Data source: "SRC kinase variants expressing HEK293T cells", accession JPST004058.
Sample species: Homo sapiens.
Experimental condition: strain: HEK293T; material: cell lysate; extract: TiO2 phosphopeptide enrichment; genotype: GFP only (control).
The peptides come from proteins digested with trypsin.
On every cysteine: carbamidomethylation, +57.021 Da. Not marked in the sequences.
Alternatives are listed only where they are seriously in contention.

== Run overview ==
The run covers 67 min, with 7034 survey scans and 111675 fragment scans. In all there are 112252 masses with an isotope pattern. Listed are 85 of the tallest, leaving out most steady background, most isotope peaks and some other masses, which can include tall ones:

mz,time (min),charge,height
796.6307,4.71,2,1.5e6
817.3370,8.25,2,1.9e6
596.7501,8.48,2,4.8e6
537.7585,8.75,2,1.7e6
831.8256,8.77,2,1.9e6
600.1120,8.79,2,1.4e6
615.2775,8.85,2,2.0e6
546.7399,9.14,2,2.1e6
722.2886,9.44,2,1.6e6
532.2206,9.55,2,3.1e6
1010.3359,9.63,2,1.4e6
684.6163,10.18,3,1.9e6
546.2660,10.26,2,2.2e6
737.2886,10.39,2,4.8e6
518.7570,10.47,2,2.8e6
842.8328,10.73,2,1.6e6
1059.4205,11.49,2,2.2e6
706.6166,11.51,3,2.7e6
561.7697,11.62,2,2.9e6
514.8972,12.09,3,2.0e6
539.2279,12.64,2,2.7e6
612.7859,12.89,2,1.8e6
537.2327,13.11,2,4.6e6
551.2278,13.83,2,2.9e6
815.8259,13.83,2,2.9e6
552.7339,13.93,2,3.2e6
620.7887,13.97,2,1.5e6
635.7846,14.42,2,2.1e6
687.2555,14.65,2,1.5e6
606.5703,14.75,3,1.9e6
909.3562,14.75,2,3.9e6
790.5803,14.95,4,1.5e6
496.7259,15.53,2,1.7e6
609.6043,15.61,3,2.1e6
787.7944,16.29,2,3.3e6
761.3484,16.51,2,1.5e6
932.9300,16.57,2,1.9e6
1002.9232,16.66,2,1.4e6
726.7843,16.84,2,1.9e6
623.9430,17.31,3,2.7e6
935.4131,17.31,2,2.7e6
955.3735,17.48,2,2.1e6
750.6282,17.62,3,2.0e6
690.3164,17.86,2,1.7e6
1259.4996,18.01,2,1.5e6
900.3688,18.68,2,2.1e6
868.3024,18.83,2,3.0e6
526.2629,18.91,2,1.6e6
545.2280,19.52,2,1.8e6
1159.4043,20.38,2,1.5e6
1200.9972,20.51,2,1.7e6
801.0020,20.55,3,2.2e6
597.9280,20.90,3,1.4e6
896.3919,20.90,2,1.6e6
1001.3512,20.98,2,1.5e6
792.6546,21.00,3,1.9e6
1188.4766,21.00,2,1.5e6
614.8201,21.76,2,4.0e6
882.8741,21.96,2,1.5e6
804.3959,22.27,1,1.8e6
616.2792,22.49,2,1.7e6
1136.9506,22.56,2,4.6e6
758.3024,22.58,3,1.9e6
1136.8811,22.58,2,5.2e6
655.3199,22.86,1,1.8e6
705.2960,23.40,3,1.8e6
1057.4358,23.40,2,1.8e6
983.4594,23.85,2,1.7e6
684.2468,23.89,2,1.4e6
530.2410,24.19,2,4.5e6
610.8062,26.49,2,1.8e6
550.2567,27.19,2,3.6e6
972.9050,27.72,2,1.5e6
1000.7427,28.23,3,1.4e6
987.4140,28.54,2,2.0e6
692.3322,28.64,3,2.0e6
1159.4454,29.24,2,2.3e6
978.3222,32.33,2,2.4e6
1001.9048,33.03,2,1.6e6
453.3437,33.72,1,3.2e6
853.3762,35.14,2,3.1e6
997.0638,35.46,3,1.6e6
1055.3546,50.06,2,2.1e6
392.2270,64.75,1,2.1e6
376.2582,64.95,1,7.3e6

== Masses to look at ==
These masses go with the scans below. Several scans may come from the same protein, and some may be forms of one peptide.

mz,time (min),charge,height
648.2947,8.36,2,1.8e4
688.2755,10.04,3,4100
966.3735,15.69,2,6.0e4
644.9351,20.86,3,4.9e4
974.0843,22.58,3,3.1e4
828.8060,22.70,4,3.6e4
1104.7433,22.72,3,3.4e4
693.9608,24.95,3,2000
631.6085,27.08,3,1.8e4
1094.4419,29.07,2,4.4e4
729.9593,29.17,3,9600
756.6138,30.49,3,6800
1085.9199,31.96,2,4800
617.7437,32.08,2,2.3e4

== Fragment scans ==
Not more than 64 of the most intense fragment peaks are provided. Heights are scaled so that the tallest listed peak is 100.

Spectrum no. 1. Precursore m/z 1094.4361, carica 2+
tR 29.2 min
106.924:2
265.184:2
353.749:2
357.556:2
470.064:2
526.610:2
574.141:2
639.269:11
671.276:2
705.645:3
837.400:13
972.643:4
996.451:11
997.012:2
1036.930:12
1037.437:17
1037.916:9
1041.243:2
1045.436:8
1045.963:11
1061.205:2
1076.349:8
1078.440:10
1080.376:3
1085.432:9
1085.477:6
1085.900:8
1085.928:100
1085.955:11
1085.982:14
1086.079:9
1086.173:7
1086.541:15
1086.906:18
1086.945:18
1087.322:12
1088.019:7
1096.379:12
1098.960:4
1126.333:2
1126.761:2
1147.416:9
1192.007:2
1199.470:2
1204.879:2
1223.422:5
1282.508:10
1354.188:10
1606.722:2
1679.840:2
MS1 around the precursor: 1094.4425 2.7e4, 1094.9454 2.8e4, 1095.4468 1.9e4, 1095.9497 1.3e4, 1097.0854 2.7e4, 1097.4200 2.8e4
Best match: no reliable match

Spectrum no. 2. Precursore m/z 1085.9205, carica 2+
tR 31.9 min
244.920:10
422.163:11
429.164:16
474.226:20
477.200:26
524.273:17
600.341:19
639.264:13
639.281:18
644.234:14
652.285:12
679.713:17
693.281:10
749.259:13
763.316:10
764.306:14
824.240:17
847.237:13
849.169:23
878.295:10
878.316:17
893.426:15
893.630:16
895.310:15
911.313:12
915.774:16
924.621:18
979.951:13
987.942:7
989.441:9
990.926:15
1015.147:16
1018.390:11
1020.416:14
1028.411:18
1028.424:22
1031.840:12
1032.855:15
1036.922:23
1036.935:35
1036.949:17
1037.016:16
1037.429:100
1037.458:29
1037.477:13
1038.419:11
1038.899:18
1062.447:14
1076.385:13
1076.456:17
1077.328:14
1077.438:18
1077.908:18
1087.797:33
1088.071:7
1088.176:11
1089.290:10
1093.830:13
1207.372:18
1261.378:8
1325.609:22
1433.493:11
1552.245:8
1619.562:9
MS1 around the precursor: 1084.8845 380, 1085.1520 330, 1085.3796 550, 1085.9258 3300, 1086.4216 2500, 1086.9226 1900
Best match: [-17.0265]-QTRS[+79.9663]SGS[+79.9663]ETEQVVDFSDR [25%] or [-17.0265]-QTRSS[+79.9663]GS[+79.9663]ETEQVVDFSDR [20%] or [-17.0265]-QTRS[+79.9663]S[+79.9663]GSETEQVVDFSDR [15%] or [-17.0265]-QT[+79.9663]RSSGS[+79.9663]ETEQVVDFSDR [15%] or anything else [25%]
These differ only in where the modification sits.
Peak assignments under the best match: y5 (639.281) | b7 (847.237) | b9 (1077.328) | b12 (1433.493) | b7-H3PO4 (749.259) | b8-H3PO4 (878.295) | parent-H3PO4²⁺ (1036.935)

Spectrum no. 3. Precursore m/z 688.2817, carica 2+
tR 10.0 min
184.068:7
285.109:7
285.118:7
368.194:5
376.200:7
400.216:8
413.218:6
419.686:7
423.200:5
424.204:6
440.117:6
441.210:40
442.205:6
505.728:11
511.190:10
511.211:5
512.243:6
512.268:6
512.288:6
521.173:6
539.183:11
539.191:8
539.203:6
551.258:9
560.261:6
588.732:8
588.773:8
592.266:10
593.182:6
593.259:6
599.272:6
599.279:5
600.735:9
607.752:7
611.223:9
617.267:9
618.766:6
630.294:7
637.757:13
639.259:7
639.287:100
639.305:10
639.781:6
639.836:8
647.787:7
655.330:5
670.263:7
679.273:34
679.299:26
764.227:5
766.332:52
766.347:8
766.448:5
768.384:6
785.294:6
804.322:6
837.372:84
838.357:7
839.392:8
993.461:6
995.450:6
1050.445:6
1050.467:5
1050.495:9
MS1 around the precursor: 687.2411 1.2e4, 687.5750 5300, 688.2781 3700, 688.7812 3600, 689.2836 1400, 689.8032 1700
Best match: TGS[+79.9663]GGVASSSESNR [75%] or T[+79.9663]GSGGVASSSESNR [25%]
These differ only in where the modification sits.
Peak assignments under the best match: y3 (376.200) | y5 (592.266) | y6 (679.299) | y7 (766.332) | y8 (837.372) | y10 (993.461) | y11 (1050.495) | y13²⁺ (637.757) | b5 (440.117) | b6 (539.183) | y12-H3PO4²⁺ (560.261) | y12-NH3²⁺ (600.735) | y13-H3PO4²⁺ (588.773) | b4-H3PO4 (285.118) | b6-H3PO4 (441.210) | b6-H2O (521.173) | b7-H3PO4 (512.243) | b8-H3PO4 (599.279) | a6 (511.190) | parent-H3PO4²⁺ (639.287) | parent-H2O²⁺ (679.273)

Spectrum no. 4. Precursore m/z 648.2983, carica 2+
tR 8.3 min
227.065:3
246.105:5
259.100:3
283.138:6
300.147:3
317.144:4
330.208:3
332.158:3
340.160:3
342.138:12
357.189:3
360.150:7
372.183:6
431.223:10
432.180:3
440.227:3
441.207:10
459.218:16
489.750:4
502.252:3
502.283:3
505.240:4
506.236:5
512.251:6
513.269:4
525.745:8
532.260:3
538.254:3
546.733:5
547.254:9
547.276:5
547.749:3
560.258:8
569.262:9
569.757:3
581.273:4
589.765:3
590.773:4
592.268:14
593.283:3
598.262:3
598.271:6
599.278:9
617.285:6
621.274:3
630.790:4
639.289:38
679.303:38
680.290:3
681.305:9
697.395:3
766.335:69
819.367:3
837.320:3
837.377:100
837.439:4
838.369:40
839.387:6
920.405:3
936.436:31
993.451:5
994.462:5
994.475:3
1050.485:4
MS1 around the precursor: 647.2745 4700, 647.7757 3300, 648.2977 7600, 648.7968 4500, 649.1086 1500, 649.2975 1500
Best match: TGSGGVASSSESNR [99%]
Peak assignments: y4 (505.240) | y5 (592.268) | y6 (679.303) | y7 (766.335) | y8 (837.377) | y9 (936.436) | y10 (993.451) | y11 (1050.485) | y11²⁺ (525.745) | y12²⁺ (569.262) | b3 (246.105) | b5 (360.150) | b6 (459.218) | b8 (617.285) | b11 (920.405) | y8-H2O (819.367) | y12-H2O²⁺ (560.258) | b5-H2O (342.138) | b6-H2O (441.207) | b7-H2O (512.251) | b8-H2O (599.278) | a5 (332.158) | a6 (431.223) | parent-H2O²⁺ (639.289) | y10 iso1 (994.462)

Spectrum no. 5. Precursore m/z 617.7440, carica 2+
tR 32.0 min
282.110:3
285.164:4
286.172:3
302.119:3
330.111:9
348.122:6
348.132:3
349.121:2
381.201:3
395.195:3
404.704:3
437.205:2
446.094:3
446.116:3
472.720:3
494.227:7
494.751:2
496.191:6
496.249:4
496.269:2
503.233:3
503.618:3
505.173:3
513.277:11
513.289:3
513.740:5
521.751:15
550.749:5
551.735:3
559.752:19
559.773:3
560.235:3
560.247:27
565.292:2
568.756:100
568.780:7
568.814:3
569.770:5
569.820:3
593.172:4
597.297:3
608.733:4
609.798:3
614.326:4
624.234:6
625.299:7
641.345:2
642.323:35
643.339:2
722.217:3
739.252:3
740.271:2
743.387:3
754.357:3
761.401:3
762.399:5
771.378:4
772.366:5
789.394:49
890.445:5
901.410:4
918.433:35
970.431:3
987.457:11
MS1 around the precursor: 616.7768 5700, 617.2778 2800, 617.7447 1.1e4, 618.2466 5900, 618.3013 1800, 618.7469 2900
Best match: QRIDEFES[+79.9663]M [99%]
Peak assignments: y3 (446.094) | y4 (593.172) | y5 (722.217) | b2 (285.164) | b4 (513.277) | b5 (642.323) | b6 (789.394) | b6²⁺ (395.195) | b7 (918.433) | y3-H3PO4 (348.122) | y5-H3PO4 (624.234) | y6-H3PO4 (739.252) | b4-NH3 (496.249) | b5-NH3 (625.299) | b6-H2O (771.378) | b6-NH3 (772.366) | b7-NH3 (901.410) | b8-H3PO4 (987.457) | b8-H3PO4²⁺ (494.227) | a5 (614.326) | a6 (761.401) | parent-H3PO4²⁺ (568.756) | parent-H2O²⁺ (608.733)

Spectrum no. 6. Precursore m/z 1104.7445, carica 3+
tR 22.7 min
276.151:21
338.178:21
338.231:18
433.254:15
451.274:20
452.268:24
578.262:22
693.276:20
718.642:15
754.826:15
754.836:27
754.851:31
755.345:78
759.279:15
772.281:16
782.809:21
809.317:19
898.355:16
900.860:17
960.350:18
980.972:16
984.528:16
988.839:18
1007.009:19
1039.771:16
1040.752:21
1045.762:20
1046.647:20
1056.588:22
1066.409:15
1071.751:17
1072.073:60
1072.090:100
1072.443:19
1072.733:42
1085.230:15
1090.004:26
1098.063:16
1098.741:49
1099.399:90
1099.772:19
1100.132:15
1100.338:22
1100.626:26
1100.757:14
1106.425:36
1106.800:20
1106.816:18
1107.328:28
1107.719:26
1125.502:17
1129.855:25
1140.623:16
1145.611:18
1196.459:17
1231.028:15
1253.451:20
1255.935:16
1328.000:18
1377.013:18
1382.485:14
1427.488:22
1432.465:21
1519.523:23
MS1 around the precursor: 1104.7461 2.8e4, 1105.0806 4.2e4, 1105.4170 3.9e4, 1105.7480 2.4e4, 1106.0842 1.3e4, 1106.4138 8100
Best match: no reliable match

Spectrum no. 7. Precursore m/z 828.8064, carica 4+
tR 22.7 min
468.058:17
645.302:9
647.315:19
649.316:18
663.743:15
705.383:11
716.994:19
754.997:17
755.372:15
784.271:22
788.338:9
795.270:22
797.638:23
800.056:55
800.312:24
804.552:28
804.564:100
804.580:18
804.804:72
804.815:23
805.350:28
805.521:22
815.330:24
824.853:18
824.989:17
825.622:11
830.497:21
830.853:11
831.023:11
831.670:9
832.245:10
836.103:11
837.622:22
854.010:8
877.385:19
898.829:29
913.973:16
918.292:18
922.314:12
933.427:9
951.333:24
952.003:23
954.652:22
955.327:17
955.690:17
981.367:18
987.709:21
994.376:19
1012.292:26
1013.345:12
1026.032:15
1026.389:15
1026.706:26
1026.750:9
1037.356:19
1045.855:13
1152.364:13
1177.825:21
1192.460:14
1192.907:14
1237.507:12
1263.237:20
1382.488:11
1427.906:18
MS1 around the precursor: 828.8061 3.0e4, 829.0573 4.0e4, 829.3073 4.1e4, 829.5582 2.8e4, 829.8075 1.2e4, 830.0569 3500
Best match: no confident match

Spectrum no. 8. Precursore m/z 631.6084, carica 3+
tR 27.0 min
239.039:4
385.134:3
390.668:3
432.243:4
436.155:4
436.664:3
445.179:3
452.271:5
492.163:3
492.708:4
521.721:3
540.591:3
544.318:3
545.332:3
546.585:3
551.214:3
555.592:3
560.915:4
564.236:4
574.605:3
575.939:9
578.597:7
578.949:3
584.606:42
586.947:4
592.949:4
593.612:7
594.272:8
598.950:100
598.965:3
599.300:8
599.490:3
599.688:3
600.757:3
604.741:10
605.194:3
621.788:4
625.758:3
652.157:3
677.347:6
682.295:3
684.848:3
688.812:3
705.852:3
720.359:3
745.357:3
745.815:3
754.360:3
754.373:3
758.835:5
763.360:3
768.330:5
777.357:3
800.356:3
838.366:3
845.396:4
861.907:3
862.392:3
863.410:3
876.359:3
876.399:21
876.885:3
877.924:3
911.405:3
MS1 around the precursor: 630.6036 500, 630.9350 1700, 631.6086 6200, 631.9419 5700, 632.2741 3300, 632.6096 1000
Best match: AS[+79.9663]EN[+0.9840]GHYELEHLSTPK [50%] or anything else [50%]
Peak assignments: y4 (432.243) | y5 (545.332) | y11²⁺ (677.347) | y12²⁺ (705.852) | y13²⁺ (763.360) | y15²⁺ (911.405) | b2 (239.039) | y13-H2O²⁺ (754.360) | y15-H3PO4²⁺ (862.392) | b4-H3PO4 (385.134) | b9-H3PO4²⁺ (492.708) | b11-H3PO4²⁺ (625.758) | b12-H3PO4²⁺ (682.295) | parent-H3PO4³⁺ (598.950)

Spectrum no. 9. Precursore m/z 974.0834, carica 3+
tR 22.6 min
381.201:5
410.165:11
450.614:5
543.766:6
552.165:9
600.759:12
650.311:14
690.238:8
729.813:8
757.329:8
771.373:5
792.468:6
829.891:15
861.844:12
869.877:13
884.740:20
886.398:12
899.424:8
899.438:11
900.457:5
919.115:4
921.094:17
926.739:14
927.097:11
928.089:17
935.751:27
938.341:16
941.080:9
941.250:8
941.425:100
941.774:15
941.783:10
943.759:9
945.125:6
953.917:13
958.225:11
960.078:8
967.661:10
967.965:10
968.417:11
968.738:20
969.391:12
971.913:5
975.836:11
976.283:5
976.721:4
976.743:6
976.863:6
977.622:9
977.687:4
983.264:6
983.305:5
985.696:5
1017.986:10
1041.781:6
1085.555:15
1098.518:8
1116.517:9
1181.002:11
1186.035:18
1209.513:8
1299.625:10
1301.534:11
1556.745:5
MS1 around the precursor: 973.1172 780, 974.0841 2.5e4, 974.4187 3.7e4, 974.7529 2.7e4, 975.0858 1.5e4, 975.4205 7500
Best match: TS[+79.9663]PADHGGSVGSESGGSAVDSVAGEHSVSGR [45%] or T[+79.9663]SPADHGGSVGSESGGSAVDSVAGEHSVSGR [10%] or anything else [45%]
These differ only in where the modification sits.
Peak assignments under the best match: y7 (771.373) | y9 (899.438) | y13 (1299.625) | y13²⁺ (650.311) | y18²⁺ (829.891) | y25²⁺ (1116.517) | b5 (552.165) | b28²⁺ (1301.534) | parent-H3PO4³⁺ (941.425) | parent-NH3³⁺ (968.417)

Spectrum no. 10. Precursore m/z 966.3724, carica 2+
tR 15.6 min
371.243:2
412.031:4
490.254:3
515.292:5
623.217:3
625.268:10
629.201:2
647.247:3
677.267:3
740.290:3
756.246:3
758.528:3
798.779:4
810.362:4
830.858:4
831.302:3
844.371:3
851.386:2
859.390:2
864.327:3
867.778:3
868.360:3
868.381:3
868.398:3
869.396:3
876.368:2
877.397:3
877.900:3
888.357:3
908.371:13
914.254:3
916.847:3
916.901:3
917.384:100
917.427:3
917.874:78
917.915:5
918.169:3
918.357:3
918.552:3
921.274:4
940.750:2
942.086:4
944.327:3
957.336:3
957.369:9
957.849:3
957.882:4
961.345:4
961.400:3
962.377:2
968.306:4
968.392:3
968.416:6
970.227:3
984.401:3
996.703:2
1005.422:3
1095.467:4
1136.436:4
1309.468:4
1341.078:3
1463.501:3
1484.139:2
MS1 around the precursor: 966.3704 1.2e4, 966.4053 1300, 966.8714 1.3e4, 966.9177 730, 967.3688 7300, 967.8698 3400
Best match: no reliable match

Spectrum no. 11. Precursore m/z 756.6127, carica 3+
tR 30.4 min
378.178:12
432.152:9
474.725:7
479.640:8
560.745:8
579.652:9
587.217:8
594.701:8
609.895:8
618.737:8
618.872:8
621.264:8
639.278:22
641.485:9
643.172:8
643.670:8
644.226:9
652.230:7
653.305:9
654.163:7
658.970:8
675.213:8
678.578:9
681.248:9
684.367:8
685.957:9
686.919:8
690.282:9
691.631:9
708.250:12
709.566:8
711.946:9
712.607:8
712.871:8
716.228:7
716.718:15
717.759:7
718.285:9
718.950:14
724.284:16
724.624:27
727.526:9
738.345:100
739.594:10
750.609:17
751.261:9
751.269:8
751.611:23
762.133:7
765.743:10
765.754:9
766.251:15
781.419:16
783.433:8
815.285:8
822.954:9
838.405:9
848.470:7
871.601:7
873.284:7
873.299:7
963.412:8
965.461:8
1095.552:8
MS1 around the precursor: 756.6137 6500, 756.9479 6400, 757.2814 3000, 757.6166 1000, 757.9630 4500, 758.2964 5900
Best match: unassigned

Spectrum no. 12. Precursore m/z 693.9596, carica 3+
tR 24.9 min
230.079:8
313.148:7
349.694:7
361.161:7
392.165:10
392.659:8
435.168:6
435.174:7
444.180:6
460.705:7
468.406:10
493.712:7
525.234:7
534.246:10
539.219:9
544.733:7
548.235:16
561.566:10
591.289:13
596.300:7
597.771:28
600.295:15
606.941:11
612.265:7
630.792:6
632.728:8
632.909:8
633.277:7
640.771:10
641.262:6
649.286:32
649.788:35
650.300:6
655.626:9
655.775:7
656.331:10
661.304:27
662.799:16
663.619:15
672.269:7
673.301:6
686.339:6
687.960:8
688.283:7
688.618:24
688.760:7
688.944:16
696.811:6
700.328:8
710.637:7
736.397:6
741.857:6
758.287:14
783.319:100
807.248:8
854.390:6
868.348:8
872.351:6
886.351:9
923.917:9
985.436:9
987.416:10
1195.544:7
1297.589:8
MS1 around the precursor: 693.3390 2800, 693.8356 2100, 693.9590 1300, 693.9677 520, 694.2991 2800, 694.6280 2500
Best match: GPHS[+79.9663]PQVPSQVQS[+79.9663]PMTSR [90%]
Peak assignments: y5 (591.289) | y6 (758.287) | y7 (886.351) | y11²⁺ (649.286) | b7 (783.319) | b7²⁺ (392.165) | b10²⁺ (548.235) | b11²⁺ (597.771) | y7-H2O (868.348) | y7-NH3²⁺ (435.168) | y11-H3PO4²⁺ (600.295) | y11-NH3²⁺ (640.771) | b4-H3PO4 (361.161) | parent-H3PO4³⁺ (661.304) | parent-H2O³⁺ (687.960) | parent-NH3³⁺ (688.283) | y11²⁺ iso1 (649.788)

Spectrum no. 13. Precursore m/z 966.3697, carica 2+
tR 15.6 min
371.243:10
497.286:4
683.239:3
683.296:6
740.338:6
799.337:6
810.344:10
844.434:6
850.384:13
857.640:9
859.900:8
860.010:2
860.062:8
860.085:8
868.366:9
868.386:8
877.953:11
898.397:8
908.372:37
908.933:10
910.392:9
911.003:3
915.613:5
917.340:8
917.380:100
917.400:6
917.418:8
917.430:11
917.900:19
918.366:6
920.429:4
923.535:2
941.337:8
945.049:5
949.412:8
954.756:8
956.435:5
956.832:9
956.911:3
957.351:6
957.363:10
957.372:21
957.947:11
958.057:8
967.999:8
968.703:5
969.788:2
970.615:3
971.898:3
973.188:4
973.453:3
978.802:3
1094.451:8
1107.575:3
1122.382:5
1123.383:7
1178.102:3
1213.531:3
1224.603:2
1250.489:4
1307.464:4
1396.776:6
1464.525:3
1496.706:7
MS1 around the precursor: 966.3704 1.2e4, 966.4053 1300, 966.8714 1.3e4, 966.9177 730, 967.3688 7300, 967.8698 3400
Best match: S[+79.9663]SARLSQSS[+79.9663]QDSS[+79.9663]PVR [15%] or SS[+79.9663]ARLSQSS[+79.9663]QDSS[+79.9663]PVR [10%] or S[+79.9663]SARLSQS[+79.9663]SQDSS[+79.9663]PVR [10%] or SS[+79.9663]ARLSQS[+79.9663]SQDSS[+79.9663]PVR [10%] or anything else [55%]
These differ only in where the modification sits.
Peak assignments under the best match: y3 (371.243) | y7 (868.366) | y9 (1122.382) | b7 (810.344) | b11 (1307.464) | b5-H3PO4 (497.286) | b10-H3PO4 (1094.451) | parent-H3PO4²⁺ (917.380) | parent-H2O²⁺ (957.363) | y9 iso1 (1123.383)

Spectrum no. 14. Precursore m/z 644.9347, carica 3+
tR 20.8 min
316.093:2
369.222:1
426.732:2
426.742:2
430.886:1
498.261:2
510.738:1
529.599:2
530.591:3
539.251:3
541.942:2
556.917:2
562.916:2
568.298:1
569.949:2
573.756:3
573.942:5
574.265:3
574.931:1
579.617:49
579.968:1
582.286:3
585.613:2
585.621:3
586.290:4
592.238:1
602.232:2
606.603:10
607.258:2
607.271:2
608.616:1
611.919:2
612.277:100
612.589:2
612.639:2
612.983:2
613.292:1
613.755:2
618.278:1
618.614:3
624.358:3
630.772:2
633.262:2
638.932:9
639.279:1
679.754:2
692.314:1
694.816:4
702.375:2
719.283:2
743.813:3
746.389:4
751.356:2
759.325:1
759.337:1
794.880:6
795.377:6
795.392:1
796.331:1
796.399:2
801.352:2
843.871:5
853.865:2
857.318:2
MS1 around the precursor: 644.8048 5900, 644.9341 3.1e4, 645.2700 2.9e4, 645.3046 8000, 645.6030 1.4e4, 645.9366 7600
Best match: DMSLKDS[+79.9663]GS[+79.9663]DLSHRPK [95%]
Peak assignments: y5 (624.358) | y6²⁺ (369.222) | y7²⁺ (426.742) | y11²⁺ (679.754) | y12²⁺ (743.813) | y14²⁺ (843.871) | y14³⁺ (562.916) | b7 (857.318) | y11-H3PO4²⁺ (630.772) | y12-H3PO4²⁺ (694.816) | y13-H3PO4²⁺ (751.356) | y14-H3PO4²⁺ (794.880) | b3-H2O (316.093) | b7-H3PO4 (759.337) | b14-H3PO4²⁺ (796.331) | parent-H3PO4³⁺ (612.277) | parent-H2O³⁺ (638.932) | y14-H3PO4²⁺ iso1 (795.377)

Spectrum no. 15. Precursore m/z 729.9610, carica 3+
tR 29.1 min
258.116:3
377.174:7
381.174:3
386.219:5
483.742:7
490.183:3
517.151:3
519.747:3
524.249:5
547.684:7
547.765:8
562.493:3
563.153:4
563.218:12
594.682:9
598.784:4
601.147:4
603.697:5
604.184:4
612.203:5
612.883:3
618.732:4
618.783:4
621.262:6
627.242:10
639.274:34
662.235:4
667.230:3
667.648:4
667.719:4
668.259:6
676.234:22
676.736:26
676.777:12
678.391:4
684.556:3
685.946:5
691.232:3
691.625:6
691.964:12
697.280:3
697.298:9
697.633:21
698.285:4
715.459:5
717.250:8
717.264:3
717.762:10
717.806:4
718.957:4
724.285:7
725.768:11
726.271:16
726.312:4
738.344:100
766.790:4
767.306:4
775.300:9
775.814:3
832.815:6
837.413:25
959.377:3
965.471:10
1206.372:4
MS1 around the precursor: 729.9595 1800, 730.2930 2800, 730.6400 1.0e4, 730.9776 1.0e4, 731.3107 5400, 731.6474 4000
Best match: QTRS[+79.9663]SGS[+79.9663]ETEQVVDFSDR [30%] or QTRSS[+79.9663]GS[+79.9663]ETEQVVDFSDR [20%] or QTRS[+79.9663]S[+79.9663]GSETEQVVDFSDR [15%] or QTRS[+79.9663]SGSET[+79.9663]EQVVDFSDR [10%] or anything else [25%]
These differ only in where the modification sits.
Peak assignments under the best match: y3 (377.174) | y4 (524.249) | y5 (639.274) | y6 (738.344) | y7 (837.413) | y8 (965.471) | y9²⁺ (547.765) | b3 (386.219) | b9²⁺ (547.684) | b10²⁺ (612.203) | b11²⁺ (676.234) | b12²⁺ (725.768) | b13²⁺ (775.300) | b14²⁺ (832.815) | y5-H2O (621.262) | b10-NH3 (1206.372) | b10-H3PO4²⁺ (563.218) | b10-NH3²⁺ (603.697) | b11-H3PO4²⁺ (627.242) | b11-H2O²⁺ (667.230) | b11-NH3²⁺ (667.719) | b12-H3PO4²⁺ (676.777) | b12-NH3²⁺ (717.250) | b13-H3PO4²⁺ (726.312) | b13-NH3²⁺ (766.790) | parent-H3PO4³⁺ (697.298) | parent-NH3³⁺ (724.285) | b11²⁺ iso1 (676.736) | parent-H3PO4³⁺ iso1 (697.633) | b12²⁺ iso1 (726.271)

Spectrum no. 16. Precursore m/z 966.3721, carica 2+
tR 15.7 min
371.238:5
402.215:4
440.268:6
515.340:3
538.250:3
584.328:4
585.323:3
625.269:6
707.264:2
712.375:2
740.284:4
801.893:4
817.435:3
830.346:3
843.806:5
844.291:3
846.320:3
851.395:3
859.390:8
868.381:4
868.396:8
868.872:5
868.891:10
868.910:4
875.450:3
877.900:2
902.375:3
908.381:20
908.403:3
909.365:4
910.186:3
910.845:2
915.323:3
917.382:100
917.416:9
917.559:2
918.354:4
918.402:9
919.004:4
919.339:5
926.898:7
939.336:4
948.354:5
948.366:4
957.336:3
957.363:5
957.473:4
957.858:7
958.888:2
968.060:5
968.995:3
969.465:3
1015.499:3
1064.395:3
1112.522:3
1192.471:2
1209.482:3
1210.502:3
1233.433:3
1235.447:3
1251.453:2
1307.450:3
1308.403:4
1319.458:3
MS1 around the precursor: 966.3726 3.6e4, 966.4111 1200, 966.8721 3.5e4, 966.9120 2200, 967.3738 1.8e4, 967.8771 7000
Best match: SSARLS[+79.9663]QS[+79.9663]SQDSS[+79.9663]PVR [35%] or SSARLS[+79.9663]QSS[+79.9663]QDSS[+79.9663]PVR [30%] or SSARLSQS[+79.9663]S[+79.9663]QDSS[+79.9663]PVR [15%] or anything else [20%]
These differ only in where the modification sits.
Peak assignments under the best match: y3 (371.238) | y5 (625.269) | y6 (740.284) | y13²⁺ (843.806) | b4 (402.215) | b9 (1064.395) | b11 (1307.450) | y4-H3PO4 (440.268) | y10-NH3 (1233.433) | y11-H3PO4 (1319.458) | y14-H3PO4²⁺ (830.346) | b7-H3PO4 (712.375) | b11-H3PO4 (1209.482) | parent-H3PO4²⁺ (917.382) | parent-H2O²⁺ (957.363) | parent-NH3²⁺ (957.858)

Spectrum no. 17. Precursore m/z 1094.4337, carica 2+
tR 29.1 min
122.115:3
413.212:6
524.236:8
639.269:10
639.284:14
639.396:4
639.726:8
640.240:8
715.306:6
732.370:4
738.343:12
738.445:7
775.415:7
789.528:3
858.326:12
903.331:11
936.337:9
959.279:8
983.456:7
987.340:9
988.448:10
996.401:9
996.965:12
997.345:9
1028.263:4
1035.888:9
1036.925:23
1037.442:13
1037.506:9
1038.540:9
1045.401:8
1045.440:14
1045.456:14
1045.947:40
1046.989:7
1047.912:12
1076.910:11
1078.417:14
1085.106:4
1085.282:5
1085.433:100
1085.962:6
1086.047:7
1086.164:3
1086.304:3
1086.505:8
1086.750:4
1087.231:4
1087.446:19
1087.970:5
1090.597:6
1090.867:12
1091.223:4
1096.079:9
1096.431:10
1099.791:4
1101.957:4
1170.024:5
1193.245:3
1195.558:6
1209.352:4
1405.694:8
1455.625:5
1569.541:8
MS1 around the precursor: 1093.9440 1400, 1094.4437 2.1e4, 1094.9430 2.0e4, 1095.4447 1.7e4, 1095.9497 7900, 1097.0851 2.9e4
Best match: QTRS[+79.9663]SGS[+79.9663]ETEQVVDFSDR [25%] or QTRSS[+79.9663]GS[+79.9663]ETEQVVDFSDR [25%] or QT[+79.9663]RSSGS[+79.9663]ETEQVVDFSDR [15%] or QTRS[+79.9663]S[+79.9663]GSETEQVVDFSDR [10%] or anything else [25%]
These differ only in where the modification sits.
Peak assignments under the best match: y4 (524.236) | y5 (639.269) | y6 (738.343) | y10 (1195.558) | b5 (640.240) | parent-H3PO4²⁺ (1045.440) | parent-H2O²⁺ (1085.433)

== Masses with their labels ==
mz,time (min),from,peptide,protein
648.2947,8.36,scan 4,TGSGGVASSSESNR,SF3A2
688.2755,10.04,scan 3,TGS[+79.9663]GGVASSSESNR (site uncertain),SF3A2
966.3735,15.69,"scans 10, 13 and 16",SSARLS[+79.9663]QS[+79.9663]SQDSS[+79.9663]PVR (site uncertain),KAT7
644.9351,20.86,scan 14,DMSLKDS[+79.9663]GS[+79.9663]DLSHRPK,KAT7
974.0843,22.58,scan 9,TS[+79.9663]PADHGGSVGSESGGSAVDSVAGEHSVSGR (only a guess),"UBR4, if the peptide is right"
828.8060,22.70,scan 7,no label,-
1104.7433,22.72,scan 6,no label,-
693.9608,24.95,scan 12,GPHS[+79.9663]PQVPSQVQS[+79.9663]PMTSR,SIPA1L1
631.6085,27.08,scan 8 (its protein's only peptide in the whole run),AS[+79.9663]EN[+0.9840]GHYELEHLSTPK (uncertain),"SNUPN, if the peptide is right (rests on one peptide)"
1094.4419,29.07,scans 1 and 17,QTRS[+79.9663]SGS[+79.9663]ETEQVVDFSDR (only a guess),"KAT7, if the peptide is right"
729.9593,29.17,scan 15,QTRS[+79.9663]SGS[+79.9663]ETEQVVDFSDR (only a guess),"KAT7, if the peptide is right"
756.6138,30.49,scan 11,no label,-
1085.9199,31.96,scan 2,[-17.0265]-QTRS[+79.9663]SGS[+79.9663]ETEQVVDFSDR (only a guess),"KAT7, if the peptide is right"
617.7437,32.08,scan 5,QRIDEFES[+79.9663]M,MSN (or a close relative)

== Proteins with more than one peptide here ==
- Scans 14 and 16: 2 peptides of Histone acetyltransferase KAT7 (KAT7, O95251). These scans cover residues 45-60 and 156-171 of its 611 residues. Scans 2, 13, 15 and 17 may belong here too.